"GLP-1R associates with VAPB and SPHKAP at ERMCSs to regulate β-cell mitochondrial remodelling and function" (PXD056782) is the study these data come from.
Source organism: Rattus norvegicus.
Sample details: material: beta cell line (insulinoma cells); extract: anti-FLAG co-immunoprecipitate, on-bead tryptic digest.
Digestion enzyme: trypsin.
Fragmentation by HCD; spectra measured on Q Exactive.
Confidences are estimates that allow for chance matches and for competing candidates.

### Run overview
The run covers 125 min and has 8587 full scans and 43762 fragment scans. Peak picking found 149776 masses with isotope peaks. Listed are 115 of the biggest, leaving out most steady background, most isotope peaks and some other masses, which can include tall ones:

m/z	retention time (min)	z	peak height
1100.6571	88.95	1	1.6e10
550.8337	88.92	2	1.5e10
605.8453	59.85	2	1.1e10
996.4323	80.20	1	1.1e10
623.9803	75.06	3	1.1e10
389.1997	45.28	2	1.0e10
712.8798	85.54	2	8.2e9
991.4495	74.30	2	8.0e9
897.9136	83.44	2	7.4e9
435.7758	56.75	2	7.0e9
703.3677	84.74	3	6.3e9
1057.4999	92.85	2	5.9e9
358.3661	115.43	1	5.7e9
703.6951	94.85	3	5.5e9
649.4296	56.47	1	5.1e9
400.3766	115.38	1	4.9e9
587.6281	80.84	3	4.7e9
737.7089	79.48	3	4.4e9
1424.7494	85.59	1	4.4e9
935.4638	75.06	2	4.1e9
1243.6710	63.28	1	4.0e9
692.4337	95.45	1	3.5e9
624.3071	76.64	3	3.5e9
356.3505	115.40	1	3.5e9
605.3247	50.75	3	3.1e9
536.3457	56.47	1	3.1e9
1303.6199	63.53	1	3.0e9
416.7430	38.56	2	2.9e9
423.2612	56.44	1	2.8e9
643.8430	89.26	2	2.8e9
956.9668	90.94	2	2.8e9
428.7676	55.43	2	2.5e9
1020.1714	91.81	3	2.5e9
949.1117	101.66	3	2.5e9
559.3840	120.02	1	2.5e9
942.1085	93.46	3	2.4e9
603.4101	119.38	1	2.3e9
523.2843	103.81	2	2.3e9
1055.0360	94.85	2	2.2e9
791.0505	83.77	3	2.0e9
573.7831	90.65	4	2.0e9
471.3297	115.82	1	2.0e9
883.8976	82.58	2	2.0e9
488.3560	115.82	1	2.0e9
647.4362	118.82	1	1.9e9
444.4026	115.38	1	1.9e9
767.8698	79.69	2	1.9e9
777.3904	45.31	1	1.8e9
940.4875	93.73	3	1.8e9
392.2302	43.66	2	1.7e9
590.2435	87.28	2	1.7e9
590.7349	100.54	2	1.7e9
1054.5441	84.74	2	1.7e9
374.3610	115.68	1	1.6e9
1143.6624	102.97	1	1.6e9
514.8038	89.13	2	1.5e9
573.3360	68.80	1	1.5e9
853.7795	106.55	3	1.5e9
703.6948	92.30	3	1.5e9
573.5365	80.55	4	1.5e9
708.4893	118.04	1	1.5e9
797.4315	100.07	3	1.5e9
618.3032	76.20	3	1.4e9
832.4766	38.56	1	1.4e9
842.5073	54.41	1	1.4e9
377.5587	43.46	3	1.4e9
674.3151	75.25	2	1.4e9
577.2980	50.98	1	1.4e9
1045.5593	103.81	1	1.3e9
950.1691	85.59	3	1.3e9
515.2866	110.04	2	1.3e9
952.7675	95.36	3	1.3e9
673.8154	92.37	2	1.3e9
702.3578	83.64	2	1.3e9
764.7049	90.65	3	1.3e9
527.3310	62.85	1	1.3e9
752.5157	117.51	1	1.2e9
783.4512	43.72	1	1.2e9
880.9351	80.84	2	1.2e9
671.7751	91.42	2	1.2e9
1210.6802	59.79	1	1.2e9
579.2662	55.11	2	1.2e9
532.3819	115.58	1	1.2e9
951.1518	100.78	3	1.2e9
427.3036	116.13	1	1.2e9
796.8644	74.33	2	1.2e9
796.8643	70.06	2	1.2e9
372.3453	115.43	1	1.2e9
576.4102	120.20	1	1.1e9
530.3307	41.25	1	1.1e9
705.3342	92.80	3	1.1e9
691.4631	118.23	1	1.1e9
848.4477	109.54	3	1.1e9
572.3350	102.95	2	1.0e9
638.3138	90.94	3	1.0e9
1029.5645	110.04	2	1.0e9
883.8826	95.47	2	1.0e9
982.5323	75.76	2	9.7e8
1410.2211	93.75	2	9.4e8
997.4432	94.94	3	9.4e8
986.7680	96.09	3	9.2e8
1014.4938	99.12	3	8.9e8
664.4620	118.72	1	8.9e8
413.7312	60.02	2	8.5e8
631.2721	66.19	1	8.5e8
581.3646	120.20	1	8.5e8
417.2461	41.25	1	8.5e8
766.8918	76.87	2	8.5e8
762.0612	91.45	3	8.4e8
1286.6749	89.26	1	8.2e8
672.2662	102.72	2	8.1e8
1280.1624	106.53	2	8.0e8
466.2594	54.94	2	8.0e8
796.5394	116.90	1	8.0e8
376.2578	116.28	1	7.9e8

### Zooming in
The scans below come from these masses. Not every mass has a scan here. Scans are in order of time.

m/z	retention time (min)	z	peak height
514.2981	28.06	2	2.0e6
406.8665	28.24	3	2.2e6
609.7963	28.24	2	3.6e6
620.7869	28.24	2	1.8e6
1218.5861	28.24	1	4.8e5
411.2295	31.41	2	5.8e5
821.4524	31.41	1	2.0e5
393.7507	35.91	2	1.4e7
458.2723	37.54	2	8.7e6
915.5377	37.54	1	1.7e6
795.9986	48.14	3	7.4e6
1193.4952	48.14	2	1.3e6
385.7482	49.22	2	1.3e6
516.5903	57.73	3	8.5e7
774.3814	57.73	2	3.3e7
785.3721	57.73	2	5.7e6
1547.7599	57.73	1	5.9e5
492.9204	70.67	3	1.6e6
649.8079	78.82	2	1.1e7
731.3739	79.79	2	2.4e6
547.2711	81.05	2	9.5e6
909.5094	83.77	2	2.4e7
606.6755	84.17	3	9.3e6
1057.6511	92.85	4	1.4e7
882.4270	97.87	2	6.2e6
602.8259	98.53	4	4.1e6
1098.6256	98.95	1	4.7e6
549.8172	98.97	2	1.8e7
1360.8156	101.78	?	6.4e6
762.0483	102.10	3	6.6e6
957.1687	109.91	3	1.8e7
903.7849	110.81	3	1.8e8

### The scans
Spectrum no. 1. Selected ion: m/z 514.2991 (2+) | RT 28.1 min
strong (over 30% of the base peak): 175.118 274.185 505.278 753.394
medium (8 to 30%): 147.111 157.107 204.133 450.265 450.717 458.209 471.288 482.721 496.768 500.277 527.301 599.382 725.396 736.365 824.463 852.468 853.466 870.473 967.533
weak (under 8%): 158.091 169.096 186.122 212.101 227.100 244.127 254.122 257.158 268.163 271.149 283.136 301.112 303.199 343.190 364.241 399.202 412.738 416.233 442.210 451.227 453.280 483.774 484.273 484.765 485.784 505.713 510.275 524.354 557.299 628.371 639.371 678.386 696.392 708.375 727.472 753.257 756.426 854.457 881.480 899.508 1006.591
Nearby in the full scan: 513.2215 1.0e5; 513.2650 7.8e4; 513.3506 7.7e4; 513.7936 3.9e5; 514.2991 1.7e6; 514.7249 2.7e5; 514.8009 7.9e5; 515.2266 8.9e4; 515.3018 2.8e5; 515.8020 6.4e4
Peak assignments: y1 = 147.111 | a3 = 158.091 | y2-18 = 186.122 | y2 = 204.133 | int. PAV = 268.163 | b4 = 301.112 | y3 = 303.199 | y7^2 = 364.241 | y9^2 = 450.265 | y5 = 471.288 | y10^2 = 485.784 | b6 = 557.299 | y6 = 599.382 | y7 = 727.472 | b9 = 824.463 | b10 = 881.480
Possible peptides:
- GAGDKKPAVGK	high, 99%

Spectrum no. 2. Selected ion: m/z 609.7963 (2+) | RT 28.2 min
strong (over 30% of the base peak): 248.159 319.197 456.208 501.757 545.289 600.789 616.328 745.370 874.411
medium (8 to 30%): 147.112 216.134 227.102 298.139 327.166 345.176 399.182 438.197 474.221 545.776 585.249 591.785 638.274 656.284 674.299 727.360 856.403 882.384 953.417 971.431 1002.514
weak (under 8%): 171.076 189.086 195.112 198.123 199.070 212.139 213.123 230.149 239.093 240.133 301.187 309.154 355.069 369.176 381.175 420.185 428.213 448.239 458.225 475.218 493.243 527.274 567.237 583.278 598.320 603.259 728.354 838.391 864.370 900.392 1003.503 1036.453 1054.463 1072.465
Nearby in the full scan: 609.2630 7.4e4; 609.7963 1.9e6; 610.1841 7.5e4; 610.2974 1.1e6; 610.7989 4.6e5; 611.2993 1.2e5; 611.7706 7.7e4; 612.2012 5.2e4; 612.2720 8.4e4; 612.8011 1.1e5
Peak assignments: y1 = 147.112 | a2 = 189.086 | int. SK-18 = 198.123 | b2-18 = 199.070 | int. SK = 216.134 | int. PE = 227.102 | y2-18 = 230.149 | y2 = 248.159 | int. EAP = 298.139 | y3-18 = 301.187 | y3 = 319.197 | b3-18 = 327.166 | b3 = 345.176 | int. APEA = 369.176 | y4 = 448.239 | b4-18 = 456.208 | int. KEEA = 458.225 | b4 = 474.221 | y9-17^2 = 493.243 | y9^2 = 501.757 | y5 = 545.289 | b5-18 = 585.249 | y6-18 = 598.320 | parent-18^2 = 600.789 | b5 = 603.259 | y6 = 616.328 | b6-18 = 656.284 | b6 = 674.299 | y7-18 = 727.360 | y7 = 745.370 | y8-18 = 856.403 | y8 = 874.411 | b8-18 = 882.384 | b8 = 900.392 | b9-18 = 953.417 | b9 = 971.431 | y9 = 1002.514 | b10-18 = 1054.463
Possible peptides:
- ESKEEAPEATK	high, 99%

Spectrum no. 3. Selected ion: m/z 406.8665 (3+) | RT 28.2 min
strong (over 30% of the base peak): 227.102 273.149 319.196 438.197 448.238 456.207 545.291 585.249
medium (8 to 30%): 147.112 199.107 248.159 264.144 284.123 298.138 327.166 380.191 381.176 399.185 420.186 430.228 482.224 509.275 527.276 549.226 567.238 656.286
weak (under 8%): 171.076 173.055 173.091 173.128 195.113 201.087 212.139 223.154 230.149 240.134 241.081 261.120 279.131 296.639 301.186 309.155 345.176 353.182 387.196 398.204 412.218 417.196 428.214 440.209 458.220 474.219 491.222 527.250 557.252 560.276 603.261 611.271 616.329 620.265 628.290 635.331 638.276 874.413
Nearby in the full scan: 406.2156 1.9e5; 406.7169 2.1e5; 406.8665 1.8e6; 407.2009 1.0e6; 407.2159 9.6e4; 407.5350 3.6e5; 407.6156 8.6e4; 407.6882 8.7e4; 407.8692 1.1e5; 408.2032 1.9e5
The same neutral mass as scan 2, at another charge and at about the same time. Shared peaks include scan 2's b5, y1, y2, y3, y4, y5, y6 and y8.
Peak assignments: y1 = 147.112 | b3^2 = 173.091 | int. PE-28 = 199.107 | int. EA = 201.087 | int. PE = 227.102 | y2-18 = 230.149 | y2 = 248.159 | y5-18^2 = 264.144 | y5^2 = 273.149 | int. EAP = 298.138 | y3-18 = 301.186 | y3 = 319.196 | b3-18 = 327.166 | b3 = 345.176 | int. PEAT = 399.185 | y4-18 = 430.228 | y4 = 448.238 | b4-18 = 456.207 | int. KEEA = 458.220 | b4 = 474.219 | y5-18 = 527.276 | y5 = 545.291 | b5-18 = 585.249 | b5 = 603.261 | y6 = 616.329 | b6-18 = 656.286 | y8 = 874.413
Possible peptides:
- ESKEEAPEATK	high, 99%

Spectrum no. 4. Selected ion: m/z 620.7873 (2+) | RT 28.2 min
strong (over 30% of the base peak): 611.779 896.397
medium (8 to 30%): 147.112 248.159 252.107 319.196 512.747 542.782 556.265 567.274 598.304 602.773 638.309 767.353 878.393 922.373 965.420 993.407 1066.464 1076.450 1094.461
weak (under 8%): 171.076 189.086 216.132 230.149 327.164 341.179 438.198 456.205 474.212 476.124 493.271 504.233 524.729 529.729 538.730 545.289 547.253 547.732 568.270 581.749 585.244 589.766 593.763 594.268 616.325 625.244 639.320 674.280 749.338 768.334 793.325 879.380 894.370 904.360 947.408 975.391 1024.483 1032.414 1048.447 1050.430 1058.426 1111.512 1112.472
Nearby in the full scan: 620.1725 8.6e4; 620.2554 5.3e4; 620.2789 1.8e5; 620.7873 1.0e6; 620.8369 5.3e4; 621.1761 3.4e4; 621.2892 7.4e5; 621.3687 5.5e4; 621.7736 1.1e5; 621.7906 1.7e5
Against scan 2, the neutral mass is about 21.98 Da heavier. Recurring here: that scan's b4, y1, y2, y3, y5 and y6. Moved by the same mass: that scan's b5 to 625.244, b8 to 922.373, b9 to 993.407, y7 to 767.353, y8 to 896.397.
Peak assignments: y1 = 147.112 | a2 = 189.086 | int. SK = 216.132 | y2-18 = 230.149 | y2 = 248.159 | y3 = 319.196 | b3-18 = 327.164 | b4-18 = 456.205 | b4 = 474.212 | y9-17^2 = 504.233 | y9^2 = 512.747 | b10-18^2 = 538.730 | y5 = 545.289 | y10-18^2 = 547.253 | b10^2 = 547.732 | y10^2 = 556.265 | parent-18^2 = 611.779 | y6 = 616.325 | b5 = 625.244 | y7-18 = 749.338 | y7 = 767.353 | b7 = 793.325 | y8-18 = 878.393 | y8-17 = 879.380 | y8 = 896.397 | b8-18 = 904.360 | b8 = 922.373 | a9 = 965.420 | b9-18 = 975.391 | b9 = 993.407 | y9 = 1024.483 | a10 = 1066.464 | b10-18 = 1076.450 | b10 = 1094.461 | y10 = 1111.512
Possible peptides:
- ESKEEAPEATK plus a sodium ion in place of a proton (+21.982 Da), site not determined	fairly high, 90%

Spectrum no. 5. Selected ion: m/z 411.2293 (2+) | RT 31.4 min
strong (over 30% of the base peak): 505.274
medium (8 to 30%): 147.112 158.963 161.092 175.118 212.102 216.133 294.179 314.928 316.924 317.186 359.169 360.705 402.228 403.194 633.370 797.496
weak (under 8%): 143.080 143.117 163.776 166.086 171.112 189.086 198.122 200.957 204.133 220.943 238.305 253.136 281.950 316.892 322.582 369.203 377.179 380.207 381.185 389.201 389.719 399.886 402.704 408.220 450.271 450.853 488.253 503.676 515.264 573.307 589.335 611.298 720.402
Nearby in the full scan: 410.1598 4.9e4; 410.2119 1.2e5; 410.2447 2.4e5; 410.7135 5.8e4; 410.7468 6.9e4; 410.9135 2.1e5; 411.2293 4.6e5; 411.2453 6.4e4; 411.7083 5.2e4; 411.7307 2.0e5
Peak assignments: y1 = 147.112 | a2 = 161.092 | b2 = 189.086 | int. SK-18 = 198.122 | int. PN = 212.102 | int. SK = 216.133 | y4^2 = 253.136 | y2 = 294.179 | b3 = 317.186 | int. PNF = 359.169 | y6^2 = 360.705 | parent-18^2 = 402.228 | y3 = 408.220 | y4-17 = 488.253 | y4 = 505.274 | y5 = 633.370 | y6 = 720.402
Possible peptides:
- TSKPNFK	high, 99%

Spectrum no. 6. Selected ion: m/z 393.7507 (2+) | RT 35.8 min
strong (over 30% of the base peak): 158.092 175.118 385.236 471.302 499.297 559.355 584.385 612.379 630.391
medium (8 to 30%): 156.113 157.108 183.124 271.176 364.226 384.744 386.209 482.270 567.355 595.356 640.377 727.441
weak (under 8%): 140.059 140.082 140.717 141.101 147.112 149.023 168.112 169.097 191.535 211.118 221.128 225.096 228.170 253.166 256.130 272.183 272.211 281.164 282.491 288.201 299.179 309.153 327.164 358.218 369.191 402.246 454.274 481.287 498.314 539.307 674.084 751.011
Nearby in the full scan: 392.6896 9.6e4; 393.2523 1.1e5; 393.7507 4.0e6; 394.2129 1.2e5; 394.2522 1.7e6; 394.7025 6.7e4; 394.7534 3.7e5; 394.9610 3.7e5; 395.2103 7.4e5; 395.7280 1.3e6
Peak assignments: y1-18 = 157.108 | y1-17 = 158.092 | y1 = 175.118 | b2-17 = 211.118 | y2-17 = 271.176 | y2 = 288.201 | a4 = 358.218 | b4-17 = 369.191 | parent-18^2 = 384.744 | parent-17^2 = 385.236 | b4 = 386.209 | a5 = 471.302 | b5-18 = 481.287 | b5-17 = 482.270 | b5 = 499.297 | y5 = 559.355 | a6 = 584.385 | b6-17 = 595.356 | b6 = 612.379 | y6 = 630.391
Possible peptides:
- RASAILR	low, 45%
- RAASLLR	very low, 30%
More than one sequence is compatible with the scan.

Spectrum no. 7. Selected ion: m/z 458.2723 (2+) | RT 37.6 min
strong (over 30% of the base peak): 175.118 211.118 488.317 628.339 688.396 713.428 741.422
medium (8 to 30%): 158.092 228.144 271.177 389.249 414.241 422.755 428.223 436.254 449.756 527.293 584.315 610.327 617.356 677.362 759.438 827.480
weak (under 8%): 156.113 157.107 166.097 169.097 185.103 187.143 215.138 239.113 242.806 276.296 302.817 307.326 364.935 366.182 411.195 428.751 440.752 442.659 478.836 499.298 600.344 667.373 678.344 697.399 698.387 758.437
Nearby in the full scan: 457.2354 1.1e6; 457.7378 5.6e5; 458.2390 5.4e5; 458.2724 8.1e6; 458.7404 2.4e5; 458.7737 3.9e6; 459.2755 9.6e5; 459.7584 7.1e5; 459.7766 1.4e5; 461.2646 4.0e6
Peak assignments: y1-18 = 157.107 | y1-17 = 158.092 | y1 = 175.118 | int. TL-28 = 187.143 | b2-17 = 211.118 | int. TL = 215.138 | b2 = 228.144 | y2-17 = 271.177 | y3 = 389.249 | b4-17 = 411.195 | y7-17^2 = 414.241 | y7^2 = 422.755 | b4 = 428.223 | parent-17^2 = 449.756 | y4 = 488.317 | a5 = 499.298 | b5 = 527.293 | a6 = 600.344 | b6-18 = 610.327 | y5 = 617.356 | b6 = 628.339 | y6 = 688.396 | a7 = 713.428 | b7 = 741.422
Possible peptides:
- ARAEVTLR	high, 99%

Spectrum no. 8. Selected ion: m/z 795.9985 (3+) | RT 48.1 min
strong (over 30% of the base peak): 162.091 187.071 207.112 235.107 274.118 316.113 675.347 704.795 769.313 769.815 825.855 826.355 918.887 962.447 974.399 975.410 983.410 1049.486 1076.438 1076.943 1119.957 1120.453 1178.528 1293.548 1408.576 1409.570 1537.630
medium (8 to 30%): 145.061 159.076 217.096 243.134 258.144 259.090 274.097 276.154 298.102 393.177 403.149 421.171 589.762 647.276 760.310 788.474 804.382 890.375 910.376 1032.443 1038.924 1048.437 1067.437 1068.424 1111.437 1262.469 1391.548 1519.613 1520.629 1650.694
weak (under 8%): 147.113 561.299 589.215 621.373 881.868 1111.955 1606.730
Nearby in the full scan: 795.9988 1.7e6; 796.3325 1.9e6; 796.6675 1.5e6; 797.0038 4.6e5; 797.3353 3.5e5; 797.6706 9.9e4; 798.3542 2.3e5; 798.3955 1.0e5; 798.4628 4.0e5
Peak assignments: int. SG = 145.061 | y1 = 147.113 | int. GT = 159.076 | int. GE = 187.071 | a2 = 207.112 | b2-18 = 217.096 | b2 = 235.107 | int. EI = 243.134 | y2-18 = 258.144 | int. EE = 259.090 | b3-18 = 274.118 | y2 = 276.154 | int. GEE-18 = 298.102 | int. GEE = 316.113 | a4 = 393.177 | b4 = 421.171 | y4 = 561.299 | y10^2 = 589.762 | y11^2 = 647.276 | y5 = 675.347 | y12^2 = 704.795 | y13-18^2 = 760.310 | y13^2 = 769.313 | y13^2 iso1 = 769.815 | y6 = 804.382 | y14^2 = 825.855 | y14^2 iso1 = 826.355 | y15-17^2 = 881.868 | y15^2 = 890.375 | y16-17^2 = 910.376 | y16^2 = 918.887 | y8 = 962.447 | y17-18^2 = 974.399 | y17^2 = 983.410 | y9-17 = 1032.443 | y18-18^2 = 1038.924 | y9 = 1049.486 | y19-18^2 = 1067.437 | y19^2 = 1076.438 | y19^2 iso1 = 1076.943 | b20-18^2 = 1111.437 | y20^2 = 1119.957 | y20^2 iso1 = 1120.453 | y10 = 1178.528 | y11 = 1293.548 | y12-17 = 1391.548 | y12 = 1408.576 | y12 iso1 = 1409.570 | y13-18 = 1519.613 | y13-18 iso1 = 1520.629 | y13 = 1537.630 | y14 = 1650.694
Possible peptides:
- FSGEEGEIEDDESGTENREEK	high, 99%

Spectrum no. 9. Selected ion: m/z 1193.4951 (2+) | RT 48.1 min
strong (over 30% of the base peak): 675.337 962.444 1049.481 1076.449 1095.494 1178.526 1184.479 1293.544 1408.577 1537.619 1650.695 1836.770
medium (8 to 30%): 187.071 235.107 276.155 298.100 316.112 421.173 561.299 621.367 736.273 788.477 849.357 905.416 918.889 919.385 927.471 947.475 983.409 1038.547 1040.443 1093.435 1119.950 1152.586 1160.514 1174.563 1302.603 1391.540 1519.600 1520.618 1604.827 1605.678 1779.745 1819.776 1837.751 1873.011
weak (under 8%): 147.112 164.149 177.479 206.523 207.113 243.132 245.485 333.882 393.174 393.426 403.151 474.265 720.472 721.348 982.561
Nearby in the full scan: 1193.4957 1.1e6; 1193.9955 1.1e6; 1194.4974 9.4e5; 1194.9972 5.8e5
Same neutral mass as scan 8, at another charge and at about the same time. Shared peaks include scan 8's y11, y12, y13, y14, y16^2, y17^2, y19^2 and y20^2.
Peak assignments: y1 = 147.112 | int. GE = 187.071 | a2 = 207.113 | b2 = 235.107 | int. EI = 243.132 | y2 = 276.155 | int. GEE-18 = 298.100 | int. GEE = 316.112 | a4 = 393.174 | b4 = 421.173 | y4 = 561.299 | y5 = 675.337 | b7 = 736.273 | b8 = 849.357 | y7 = 905.416 | y16^2 = 918.889 | y8 = 962.444 | y17^2 = 983.409 | y9 = 1049.481 | y19^2 = 1076.449 | b10 = 1093.435 | y20^2 = 1119.950 | y10-18 = 1160.514 | y10 = 1178.526 | parent-18^2 = 1184.479 | y11 = 1293.544 | y12-17 = 1391.540 | y12 = 1408.577 | y13-18 = 1519.600 | y13-17 = 1520.618 | y13 = 1537.619 | y14 = 1650.695 | y15 = 1779.745 | y16 = 1836.770
Possible peptides:
- FSGEEGEIEDDESGTENREEK	high, 99%

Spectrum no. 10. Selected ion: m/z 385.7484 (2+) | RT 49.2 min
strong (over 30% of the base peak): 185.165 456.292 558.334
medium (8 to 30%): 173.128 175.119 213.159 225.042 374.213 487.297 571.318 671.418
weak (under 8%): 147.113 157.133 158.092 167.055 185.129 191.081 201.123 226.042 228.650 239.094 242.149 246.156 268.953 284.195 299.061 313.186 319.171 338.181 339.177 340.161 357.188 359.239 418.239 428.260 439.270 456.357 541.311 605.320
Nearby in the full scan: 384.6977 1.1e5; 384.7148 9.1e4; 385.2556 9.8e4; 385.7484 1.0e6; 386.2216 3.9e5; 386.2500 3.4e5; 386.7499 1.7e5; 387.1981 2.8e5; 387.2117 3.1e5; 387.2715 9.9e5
Peak assignments: int. LA-28 = 157.133 | y1-17 = 158.092 | y1 = 175.119 | int. LA = 185.129 | a2 = 185.165 | b2 = 213.159 | int. IQ = 242.149 | y2 = 246.156 | b3 = 284.195 | int. AIQ = 313.186 | y3-17 = 357.188 | y3 = 374.213 | y4 = 487.297 | y5-17 = 541.311 | y5 = 558.334 | y6 = 671.418
Possible peptides:
- VLAIQAR	low, 50%
- VLALQAR	low, 50%
I/L variants: identical fragment masses.

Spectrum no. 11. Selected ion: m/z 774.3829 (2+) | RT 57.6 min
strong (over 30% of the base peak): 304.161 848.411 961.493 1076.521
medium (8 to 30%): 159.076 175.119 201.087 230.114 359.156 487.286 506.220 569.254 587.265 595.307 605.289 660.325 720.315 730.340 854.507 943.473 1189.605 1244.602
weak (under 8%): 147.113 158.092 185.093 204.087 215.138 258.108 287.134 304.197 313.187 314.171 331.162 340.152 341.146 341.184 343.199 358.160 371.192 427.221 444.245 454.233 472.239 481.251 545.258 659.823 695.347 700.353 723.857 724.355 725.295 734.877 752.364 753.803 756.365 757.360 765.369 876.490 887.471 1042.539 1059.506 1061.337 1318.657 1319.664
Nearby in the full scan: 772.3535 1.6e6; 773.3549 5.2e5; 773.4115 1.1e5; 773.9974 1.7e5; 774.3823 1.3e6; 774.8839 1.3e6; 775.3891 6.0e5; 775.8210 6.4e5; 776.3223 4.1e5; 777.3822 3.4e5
Peak assignments: y1-17 = 158.092 | b2 = 159.076 | y1 = 175.119 | int. AE = 201.087 | b3 = 230.114 | int. GAE = 258.108 | y2-17 = 287.134 | y2 = 304.161 | int. AEL = 314.171 | a4 = 331.162 | int. ELD-18 = 340.152 | b4-18 = 341.146 | int. KDV = 343.199 | int. ELD = 358.160 | b4 = 359.156 | int. GAEL = 371.192 | a5 = 444.245 | b5-18 = 454.233 | b5 = 472.239 | y8^2 = 481.251 | y4 = 506.220 | b6-18 = 569.254 | b6 = 587.265 | y10^2 = 595.307 | y5 = 605.289 | y11^2 = 659.823 | y11^2 iso1 = 660.325 | y12^2 = 695.347 | b7 = 700.353 | y6 = 720.315 | y13^2 = 723.857 | y13^2 iso1 = 724.355 | parent-18^2 = 765.369 | y7 = 848.411 | b9 = 943.473 | y8 = 961.493 | b10 = 1042.539 | y9 = 1076.521 | y10 = 1189.605 | b12 = 1244.602 | y11 = 1318.657 | y11 iso1 = 1319.664
Possible peptides:
- TGAELDIKDVSDER	high, 99%

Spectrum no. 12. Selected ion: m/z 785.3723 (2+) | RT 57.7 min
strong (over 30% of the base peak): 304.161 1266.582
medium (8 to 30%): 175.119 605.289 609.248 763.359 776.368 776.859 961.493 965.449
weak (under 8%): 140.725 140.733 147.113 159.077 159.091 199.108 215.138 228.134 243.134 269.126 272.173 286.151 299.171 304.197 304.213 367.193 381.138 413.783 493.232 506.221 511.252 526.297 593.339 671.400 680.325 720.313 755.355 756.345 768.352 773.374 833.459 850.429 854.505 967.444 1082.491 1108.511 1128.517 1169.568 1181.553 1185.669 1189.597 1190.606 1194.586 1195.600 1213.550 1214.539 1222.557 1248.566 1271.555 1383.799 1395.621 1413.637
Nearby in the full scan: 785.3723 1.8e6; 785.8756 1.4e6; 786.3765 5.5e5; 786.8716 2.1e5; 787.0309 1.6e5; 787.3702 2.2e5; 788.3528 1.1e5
Against scan 11, the neutral mass is about 21.98 Da heavier. Recurring here: scan 11's b2, y1, y2, y4, y5, y6, y8 and y10. Shifted by that mass: scan 11's b4 to 381.138, b6 to 609.248, b9 to 965.449, b12 to 1266.582.
Peak assignments: b2 = 159.077 | y1 = 175.119 | y2-18 = 286.151 | y2 = 304.161 | b4 = 381.138 | y4 = 506.221 | y5 = 605.289 | b6 = 609.248 | y6 = 720.313 | parent-18^2 = 776.368 | parent-17^2 = 776.859 | b8 = 850.429 | y8 = 961.493 | b9 = 965.449 | y10 = 1189.597 | y10 iso1 = 1190.606 | b12-18 = 1248.566 | b12 = 1266.582 | b13 = 1395.621
Possible peptides:
- TGAELDIKDVSDER + a sodium ion in place of a proton (+21.982 Da) (site open)	fairly high, 90%

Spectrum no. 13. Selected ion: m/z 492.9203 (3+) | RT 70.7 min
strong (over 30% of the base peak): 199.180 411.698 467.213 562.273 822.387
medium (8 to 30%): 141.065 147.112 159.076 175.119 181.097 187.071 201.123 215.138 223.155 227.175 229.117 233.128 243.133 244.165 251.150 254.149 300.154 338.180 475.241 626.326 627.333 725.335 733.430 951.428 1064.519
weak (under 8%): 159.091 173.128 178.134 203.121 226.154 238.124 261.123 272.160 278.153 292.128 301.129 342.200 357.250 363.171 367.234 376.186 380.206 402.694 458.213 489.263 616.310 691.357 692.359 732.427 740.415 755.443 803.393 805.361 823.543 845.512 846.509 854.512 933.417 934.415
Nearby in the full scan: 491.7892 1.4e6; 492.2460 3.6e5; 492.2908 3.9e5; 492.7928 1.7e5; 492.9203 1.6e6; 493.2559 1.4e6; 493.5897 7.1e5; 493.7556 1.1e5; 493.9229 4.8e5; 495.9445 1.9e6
Peak assignments: a2 = 159.076 | y1 = 175.119 | b2 = 187.071 | int. LL-28 = 199.180 | int. DL-28 = 201.123 | int. LE-28 = 215.138 | int. LL = 227.175 | int. DL = 229.117 | int. PY-28 = 233.128 | y3^2 = 238.124 | int. LE = 243.133 | int. PY = 261.123 | a3 = 272.160 | b3 = 300.154 | int. HY = 301.129 | y2 = 338.180 | int. DLL = 342.200 | y5^2 = 363.171 | y6-18^2 = 402.694 | y6^2 = 411.698 | y3-17 = 458.213 | y7-18^2 = 467.213 | y3 = 475.241 | y4 = 562.273 | y5 = 725.335 | y6-17 = 805.361 | y6 = 822.387 | y7-18 = 933.417 | y7 = 951.428 | y8 = 1064.519
Possible peptides:
- ADLLLEPYSHYR	high, 99%

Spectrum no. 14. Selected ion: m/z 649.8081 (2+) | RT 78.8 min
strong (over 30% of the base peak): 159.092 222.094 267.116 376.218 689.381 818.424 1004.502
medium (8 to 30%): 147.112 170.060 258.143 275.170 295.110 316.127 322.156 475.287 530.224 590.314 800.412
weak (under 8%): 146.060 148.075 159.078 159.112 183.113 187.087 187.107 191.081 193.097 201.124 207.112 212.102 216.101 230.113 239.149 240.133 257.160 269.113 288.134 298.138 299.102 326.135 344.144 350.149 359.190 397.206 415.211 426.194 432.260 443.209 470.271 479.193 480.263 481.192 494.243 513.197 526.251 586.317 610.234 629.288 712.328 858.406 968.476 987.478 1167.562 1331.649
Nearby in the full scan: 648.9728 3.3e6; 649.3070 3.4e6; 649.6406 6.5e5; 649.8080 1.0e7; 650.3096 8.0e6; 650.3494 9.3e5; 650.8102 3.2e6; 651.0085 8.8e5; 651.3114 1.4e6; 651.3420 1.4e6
Peak assignments: y1 = 147.112 | imm. W = 159.092 | int. VT-18 = 183.113 | int. VT = 201.124 | int. TQ-18 = 212.102 | int. TQ = 230.113 | y2-18 = 257.160 | y2-17 = 258.143 | a2 = 267.116 | y2 = 275.170 | int. WE-28 = 288.134 | b2 = 295.110 | int. WE = 316.127 | int. YW-28 = 322.156 | int. EVD-18 = 326.135 | int. EVD = 344.144 | int. YW = 350.149 | y3-17 = 359.190 | y3 = 376.218 | int. EVDV = 443.209 | y4 = 475.287 | int. YWE = 479.193 | b3 = 481.192 | y8-17^2 = 494.243 | int. WEVD = 530.224 | y5 = 590.314 | b4 = 610.234 | y6 = 689.381 | y7-18 = 800.412 | y7 = 818.424 | y8-17 = 987.478 | y8 = 1004.502 | y9 = 1167.562
Possible peptides:
- MYWEVDVTQK	high, 99%

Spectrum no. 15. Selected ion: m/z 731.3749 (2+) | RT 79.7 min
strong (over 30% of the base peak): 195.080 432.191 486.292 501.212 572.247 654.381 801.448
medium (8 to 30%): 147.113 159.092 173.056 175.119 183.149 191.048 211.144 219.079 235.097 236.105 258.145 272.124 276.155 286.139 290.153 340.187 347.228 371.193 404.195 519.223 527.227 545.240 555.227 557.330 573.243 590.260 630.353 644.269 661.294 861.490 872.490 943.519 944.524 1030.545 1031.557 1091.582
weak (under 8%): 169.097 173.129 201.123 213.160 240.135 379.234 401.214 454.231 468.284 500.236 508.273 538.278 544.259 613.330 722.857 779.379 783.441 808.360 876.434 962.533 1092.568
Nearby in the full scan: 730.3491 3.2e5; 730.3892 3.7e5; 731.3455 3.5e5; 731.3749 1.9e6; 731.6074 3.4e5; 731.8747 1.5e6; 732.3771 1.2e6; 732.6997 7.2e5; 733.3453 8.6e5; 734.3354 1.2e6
Peak assignments: y1 = 147.113 | int. PA = 169.097 | int. PI-28 = 183.149 | int. PI = 211.144 | y2-18 = 258.145 | y2 = 276.155 | int. PIE = 340.187 | int. PAPI = 379.234 | y4-18 = 468.284 | y4 = 486.292 | int. PAPIE = 508.273 | y5 = 557.330 | b6-18 = 572.247 | b6 = 590.260 | b7-17 = 644.269 | y6 = 654.381 | b7 = 661.294 | parent-17^2 = 722.857 | y7-18 = 783.441 | y7 = 801.448 | b8 = 808.360 | y8 = 872.490
Possible peptides:
- CKVN[+0.9840]SGAFPAPIEK	fairly high, 90%

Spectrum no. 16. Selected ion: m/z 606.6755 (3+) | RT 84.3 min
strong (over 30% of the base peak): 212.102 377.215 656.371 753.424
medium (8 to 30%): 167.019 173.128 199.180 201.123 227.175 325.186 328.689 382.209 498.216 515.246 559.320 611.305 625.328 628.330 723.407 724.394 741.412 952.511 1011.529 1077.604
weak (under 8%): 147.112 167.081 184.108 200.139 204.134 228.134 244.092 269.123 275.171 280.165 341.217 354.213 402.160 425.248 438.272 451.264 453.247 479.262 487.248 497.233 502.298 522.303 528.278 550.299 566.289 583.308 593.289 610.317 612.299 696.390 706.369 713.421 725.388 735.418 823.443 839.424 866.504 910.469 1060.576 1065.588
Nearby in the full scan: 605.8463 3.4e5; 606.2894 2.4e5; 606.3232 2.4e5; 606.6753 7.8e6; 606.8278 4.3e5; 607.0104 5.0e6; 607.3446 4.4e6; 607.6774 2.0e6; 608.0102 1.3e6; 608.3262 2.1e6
Peak assignments: y1 = 147.112 | int. LS-28 = 173.128 | int. PN-28 = 184.108 | a2 = 199.180 | int. NI-28 = 200.139 | int. LS = 201.123 | y2 = 204.134 | int. PN = 212.102 | b2 = 227.175 | int. NI = 228.134 | int. EN = 244.092 | int. PGGG = 269.123 | y3 = 275.171 | y7^2 = 280.165 | int. NIP = 325.186 | y8^2 = 328.689 | y9^2 = 377.215 | int. PGGGL = 382.209 | int. SAEN = 402.160 | y10-17^2 = 425.248 | int. IPNL = 438.272 | int. PGGGLA = 453.247 | int. PPGGGL = 479.262 | y6 = 502.298 | y7 = 559.320 | b6-18 = 610.317 | b6-17 = 611.305 | b6 = 628.330 | y8 = 656.371 | a7 = 713.421 | b7-18 = 723.407 | b7 = 741.412 | y9 = 753.424 | y10 = 866.504 | b9 = 952.511 | y12-17 = 1060.576 | b10 = 1065.588 | y12 = 1077.604
Possible peptides:
- ILSAENIPNLPPGGGLAGK	high, 99%

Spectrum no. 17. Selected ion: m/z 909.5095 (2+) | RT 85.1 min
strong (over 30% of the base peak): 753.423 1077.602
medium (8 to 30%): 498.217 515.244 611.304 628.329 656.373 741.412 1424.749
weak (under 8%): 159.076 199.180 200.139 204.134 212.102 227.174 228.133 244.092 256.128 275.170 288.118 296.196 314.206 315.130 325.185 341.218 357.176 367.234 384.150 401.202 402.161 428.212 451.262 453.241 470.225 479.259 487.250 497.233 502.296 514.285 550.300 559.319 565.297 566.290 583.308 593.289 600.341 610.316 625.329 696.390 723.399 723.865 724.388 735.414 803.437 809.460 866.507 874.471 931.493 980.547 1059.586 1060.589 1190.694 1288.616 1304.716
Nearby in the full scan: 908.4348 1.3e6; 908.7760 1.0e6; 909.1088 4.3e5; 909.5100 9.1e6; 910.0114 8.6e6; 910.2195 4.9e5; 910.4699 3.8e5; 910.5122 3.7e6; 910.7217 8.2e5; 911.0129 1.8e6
The same neutral mass as scan 16, in a different charge state. Shared peaks include that scan's y2, y3, y6, y7, y8, y9, y10 and y12.
Peak assignments: int. SA = 159.076 | a2 = 199.180 | int. NI-28 = 200.139 | y2 = 204.134 | int. PN = 212.102 | b2 = 227.174 | int. NI = 228.133 | int. EN = 244.092 | y3 = 275.170 | int. SAE = 288.118 | b3-18 = 296.196 | b3 = 314.206 | int. AEN = 315.130 | int. NIP = 325.185 | int. ENI = 357.176 | b4-18 = 367.234 | int. LSAE = 401.202 | int. SAEN = 402.161 | int. AENI = 428.212 | int. PGGGLA = 453.241 | int. PPGGGL = 479.259 | y6 = 502.296 | b5 = 514.285 | y7 = 559.319 | b6-18 = 610.316 | b6-17 = 611.304 | b6 = 628.329 | y8 = 656.373 | b7-18 = 723.399 | b7-17 = 724.388 | b7 = 741.412 | y9 = 753.423 | y10 = 866.507 | y11 = 980.547 | y12 = 1077.602 | y13 = 1190.694 | y14 = 1304.716
Possible peptides:
- ILSAENIPNLPPGGGLAGK	high, 99%

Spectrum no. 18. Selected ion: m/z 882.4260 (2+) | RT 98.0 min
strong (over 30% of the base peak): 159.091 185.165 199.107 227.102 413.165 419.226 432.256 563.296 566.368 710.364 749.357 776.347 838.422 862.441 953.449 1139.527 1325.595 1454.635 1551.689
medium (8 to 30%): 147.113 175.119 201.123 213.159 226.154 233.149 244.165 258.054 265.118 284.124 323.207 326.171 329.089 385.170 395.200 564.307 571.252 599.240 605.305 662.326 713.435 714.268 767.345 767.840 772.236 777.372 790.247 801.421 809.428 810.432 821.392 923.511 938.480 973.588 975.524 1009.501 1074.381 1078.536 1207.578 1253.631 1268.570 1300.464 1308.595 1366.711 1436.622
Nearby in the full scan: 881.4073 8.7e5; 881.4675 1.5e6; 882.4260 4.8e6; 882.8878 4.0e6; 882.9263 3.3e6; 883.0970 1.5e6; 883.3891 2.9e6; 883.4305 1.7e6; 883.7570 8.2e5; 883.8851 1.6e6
Peak assignments: imm. W = 159.091 | y1 = 175.119 | a2 = 185.165 | int. PE-28 = 199.107 | int. SL = 201.123 | b2 = 213.159 | int. PE = 227.102 | int. PEG = 284.124 | int. VPE = 326.171 | int. PEGE = 413.165 | y4 = 432.256 | y5 = 563.296 | y6 = 710.364 | int. PEGEWD = 714.268 | y13-18^2 = 767.345 | y13-17^2 = 767.840 | y13^2 = 776.347 | y7-17 = 821.392 | y7 = 838.422 | y8 = 953.449 | y9 = 1139.527 | y10 = 1268.570 | y11 = 1325.595 | y12-18 = 1436.622 | y12 = 1454.635 | y13 = 1551.689
Possible peptides:
- IVPEGEWDQFMGSLR	high, 99%

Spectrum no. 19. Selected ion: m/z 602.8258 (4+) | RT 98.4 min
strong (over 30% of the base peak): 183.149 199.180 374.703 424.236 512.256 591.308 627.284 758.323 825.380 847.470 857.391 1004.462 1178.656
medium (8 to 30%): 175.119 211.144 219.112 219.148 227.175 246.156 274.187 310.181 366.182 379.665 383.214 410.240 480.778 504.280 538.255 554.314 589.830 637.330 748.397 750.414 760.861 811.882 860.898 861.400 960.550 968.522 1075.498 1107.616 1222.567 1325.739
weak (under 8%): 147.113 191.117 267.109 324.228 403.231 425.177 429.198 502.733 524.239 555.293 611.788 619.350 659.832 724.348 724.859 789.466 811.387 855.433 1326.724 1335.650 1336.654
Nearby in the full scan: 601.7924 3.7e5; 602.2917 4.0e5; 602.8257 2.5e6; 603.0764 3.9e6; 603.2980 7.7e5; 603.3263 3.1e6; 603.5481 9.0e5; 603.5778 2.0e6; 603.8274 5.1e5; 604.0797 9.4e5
Peak assignments: y1 = 175.119 | int. IP-28 = 183.149 | int. FA-28 = 191.117 | a2 = 199.180 | int. IP = 211.144 | int. FA = 219.112 | b2 = 227.175 | y2 = 246.156 | int. HE = 267.109 | b3 = 324.228 | int. FAF = 366.182 | y6^2 = 379.665 | y3 = 383.214 | int. GTHE = 425.177 | y7^2 = 429.198 | y8^2 = 502.733 | y4 = 512.256 | y9^2 = 538.255 | y10^2 = 611.788 | y5 = 627.284 | y6 = 758.323 | y7 = 857.391 | y8 = 1004.462 | y9 = 1075.498 | y10 = 1222.567 | y11 = 1335.650 | y11 iso1 = 1336.654
Possible peptides:
- LIPLLGTHEVIFAFVMDEHAR	high, 99%

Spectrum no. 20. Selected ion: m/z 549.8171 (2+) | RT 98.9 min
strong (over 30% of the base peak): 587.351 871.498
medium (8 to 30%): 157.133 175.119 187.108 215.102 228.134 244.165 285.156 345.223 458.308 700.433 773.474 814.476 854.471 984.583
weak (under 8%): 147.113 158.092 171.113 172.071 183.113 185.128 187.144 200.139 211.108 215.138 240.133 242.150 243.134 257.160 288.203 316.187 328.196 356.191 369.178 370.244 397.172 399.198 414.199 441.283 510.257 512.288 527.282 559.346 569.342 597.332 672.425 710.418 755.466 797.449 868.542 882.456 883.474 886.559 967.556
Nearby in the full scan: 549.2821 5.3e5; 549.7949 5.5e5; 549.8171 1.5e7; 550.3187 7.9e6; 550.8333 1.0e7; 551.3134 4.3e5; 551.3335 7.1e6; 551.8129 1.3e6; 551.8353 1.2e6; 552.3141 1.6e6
Peak assignments: y1-17 = 158.092 | int. IG = 171.113 | int. GN = 172.071 | y1 = 175.119 | a2 = 200.139 | int. IE-28 = 215.138 | b2 = 228.134 | int. IE = 243.134 | a3 = 257.160 | b3 = 285.156 | y2 = 288.203 | y3-17 = 328.196 | y3 = 345.223 | b4 = 399.198 | int. GNIE = 414.199 | y4-17 = 441.283 | y4 = 458.308 | y5-18 = 569.342 | y5 = 587.351 | y6 = 700.433 | y7-17 = 797.449 | y7 = 814.476 | y8-17 = 854.471 | y8 = 871.498 | y9-17 = 967.556 | y9 = 984.583
Possible peptides:
- [+43.0058]-AIGNIELGIR	fairly high, 85%

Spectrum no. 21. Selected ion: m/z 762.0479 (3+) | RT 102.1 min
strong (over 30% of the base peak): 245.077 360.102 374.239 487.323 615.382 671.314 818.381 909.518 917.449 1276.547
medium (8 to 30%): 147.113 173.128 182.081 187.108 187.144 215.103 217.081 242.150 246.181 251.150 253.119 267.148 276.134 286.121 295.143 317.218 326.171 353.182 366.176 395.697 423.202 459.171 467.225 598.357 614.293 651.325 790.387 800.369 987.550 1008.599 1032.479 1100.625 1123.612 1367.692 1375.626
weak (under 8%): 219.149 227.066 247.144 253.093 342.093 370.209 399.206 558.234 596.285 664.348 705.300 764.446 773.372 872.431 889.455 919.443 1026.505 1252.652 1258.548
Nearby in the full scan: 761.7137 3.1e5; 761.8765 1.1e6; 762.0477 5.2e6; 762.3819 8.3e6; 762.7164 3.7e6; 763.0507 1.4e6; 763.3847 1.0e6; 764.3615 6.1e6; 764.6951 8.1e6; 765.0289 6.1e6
Peak assignments: y1 = 147.113 | int. VD-28 = 187.108 | int. VD = 215.103 | int. DT = 217.081 | int. FV-28 = 219.149 | int. DE-18 = 227.066 | int. QL = 242.150 | int. DE = 245.077 | y2 = 246.181 | int. FV = 247.144 | b2 = 251.150 | int. HD = 253.093 | int. FF-28 = 267.148 | int. FQ = 276.134 | int. FF = 295.143 | y3 = 317.218 | int. DED-18 = 342.093 | int. DED = 360.102 | b3 = 366.176 | int. QLGA = 370.209 | y4 = 374.239 | int. FFQ = 423.202 | int. VDED = 459.171 | b4 = 467.225 | y5 = 487.323 | b5-18 = 596.285 | y6-17 = 598.357 | b5 = 614.293 | y6 = 615.382 | b6 = 671.314 | a7 = 790.387 | b7-18 = 800.369 | b7 = 818.381 | a8 = 889.455 | y8 = 909.518 | b8 = 917.449 | b9 = 1032.479 | y10 = 1123.612 | y11 = 1252.652 | b11 = 1276.547 | y12 = 1367.692 | b12 = 1375.626
Possible peptides:
- LHDTFGFVDEDVFFQLGAVK	high, 99%

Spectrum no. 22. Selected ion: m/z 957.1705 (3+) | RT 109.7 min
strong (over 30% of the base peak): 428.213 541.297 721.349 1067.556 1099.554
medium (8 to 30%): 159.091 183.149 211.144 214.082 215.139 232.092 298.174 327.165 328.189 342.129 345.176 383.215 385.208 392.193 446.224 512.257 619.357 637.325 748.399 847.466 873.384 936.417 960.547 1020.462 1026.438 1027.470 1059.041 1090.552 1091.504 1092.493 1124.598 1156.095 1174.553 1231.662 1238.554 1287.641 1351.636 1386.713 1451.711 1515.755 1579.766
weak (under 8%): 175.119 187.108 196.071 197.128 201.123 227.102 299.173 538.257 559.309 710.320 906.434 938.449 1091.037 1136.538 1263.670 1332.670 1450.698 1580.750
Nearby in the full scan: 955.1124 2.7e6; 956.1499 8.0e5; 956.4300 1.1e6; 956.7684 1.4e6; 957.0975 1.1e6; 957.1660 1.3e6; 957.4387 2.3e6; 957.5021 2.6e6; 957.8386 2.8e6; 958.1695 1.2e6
Relative to scan 19, the neutral mass is about 461.22 Da heavier. Shared peaks include scan 19's y1, y3 and y4.
Peak assignments: y1 = 175.119 | int. IP-28 = 183.149 | int. TL-18 = 197.128 | int. IP = 211.144 | b2-18 = 214.082 | int. TL = 215.139 | b2 = 232.092 | b3-18 = 327.165 | b3 = 345.176 | y3 = 383.215 | b4-18 = 428.213 | b4 = 446.224 | y4 = 512.257 | b5-18 = 541.297 | b5 = 559.309 | int. PLLGTH = 619.357 | y6-64 = 710.320 | y7 = 873.384 | y8 = 1020.462 | y19-64^2 = 1067.556 | y19-18^2 = 1090.552 | y19-17^2 = 1091.037 | y9 = 1091.504 | y19^2 = 1099.554 | y20^2 = 1156.095 | y10 = 1238.554 | y11-64 = 1287.641 | y11 = 1351.636 | y12-64 = 1386.713 | y12 = 1450.698 | y12 iso1 = 1451.711 | y13-64 = 1515.755 | y13 = 1579.766
Possible peptides:
- [+43.0058]-STLTLIPLLGTHEVIFAFVM[+15.9949]DEHAR	fairly high, 90%

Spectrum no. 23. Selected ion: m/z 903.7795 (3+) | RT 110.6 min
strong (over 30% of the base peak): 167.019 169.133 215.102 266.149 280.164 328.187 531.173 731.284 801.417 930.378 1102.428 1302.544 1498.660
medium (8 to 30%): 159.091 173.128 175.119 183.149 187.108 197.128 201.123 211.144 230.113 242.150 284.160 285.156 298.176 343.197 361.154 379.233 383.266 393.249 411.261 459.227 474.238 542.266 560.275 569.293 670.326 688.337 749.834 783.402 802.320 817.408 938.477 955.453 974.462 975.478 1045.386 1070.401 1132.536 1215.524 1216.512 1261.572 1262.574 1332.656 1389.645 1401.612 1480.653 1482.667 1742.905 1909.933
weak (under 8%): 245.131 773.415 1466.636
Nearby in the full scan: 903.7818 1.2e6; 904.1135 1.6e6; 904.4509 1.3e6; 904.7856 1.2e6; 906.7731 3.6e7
Peak assignments: y1 = 175.119 | b3 = 285.156 | y7^2 = 459.227 | y8 = 974.462 | y10 = 1132.536 | y11 = 1261.572 | y11 iso1 = 1262.574 | y12 = 1389.645
Possible peptides:
- INGIFEQLGAYIQESAGFLEDTHR via the M+1 peak	low, 40%
- IN[+0.9840]GIFEQLGAYIQESAGFLEDTHR	very low, 25%
- INGIFEQ[+0.9840]LGAYIQESAGFLEDTHR	very low, 10%
The 1 Da shift has two readings: isotope or deamidation.

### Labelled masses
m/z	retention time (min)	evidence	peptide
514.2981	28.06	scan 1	GAGDKKPAVGK
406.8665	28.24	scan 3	ESKEEAPEATK
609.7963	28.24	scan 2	ESKEEAPEATK
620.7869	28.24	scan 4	ESKEEAPEATK with a sodium ion in place of a proton (+21.982 Da) (unlocalised)
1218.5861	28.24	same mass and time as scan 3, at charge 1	ESKEEAPEATK
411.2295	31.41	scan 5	TSKPNFK
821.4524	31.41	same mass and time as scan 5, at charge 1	TSKPNFK
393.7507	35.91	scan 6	RASAILR (only a guess)
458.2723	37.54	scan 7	ARAEVTLR
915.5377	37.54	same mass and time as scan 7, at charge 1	ARAEVTLR
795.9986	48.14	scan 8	FSGEEGEIEDDESGTENREEK
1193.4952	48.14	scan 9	FSGEEGEIEDDESGTENREEK
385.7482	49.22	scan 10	VLAIQAR (I or L uncertain)
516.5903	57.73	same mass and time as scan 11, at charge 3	TGAELDIKDVSDER
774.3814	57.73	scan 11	TGAELDIKDVSDER
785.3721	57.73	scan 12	TGAELDIKDVSDER and a sodium ion in place of a proton (+21.982 Da), position not fixed by the fragments
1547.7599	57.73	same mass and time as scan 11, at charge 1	TGAELDIKDVSDER
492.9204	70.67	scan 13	ADLLLEPYSHYR
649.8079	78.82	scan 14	MYWEVDVTQK
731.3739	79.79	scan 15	CKVN[+0.9840]SGAFPAPIEK
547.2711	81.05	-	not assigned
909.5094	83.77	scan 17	ILSAENIPNLPPGGGLAGK
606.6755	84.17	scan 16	ILSAENIPNLPPGGGLAGK
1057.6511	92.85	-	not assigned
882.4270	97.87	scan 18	IVPEGEWDQFMGSLR
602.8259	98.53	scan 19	LIPLLGTHEVIFAFVMDEHAR
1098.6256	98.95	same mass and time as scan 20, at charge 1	[+43.0058]-AIGNIELGIR
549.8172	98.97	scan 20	[+43.0058]-AIGNIELGIR
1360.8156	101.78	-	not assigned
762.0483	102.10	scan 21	LHDTFGFVDEDVFFQLGAVK
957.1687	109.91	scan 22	[+43.0058]-STLTLIPLLGTHEVIFAFVM[+15.9949]DEHAR
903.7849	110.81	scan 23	INGIFEQLGAYIQESAGFLEDTHR via the M+1 peak (only a guess)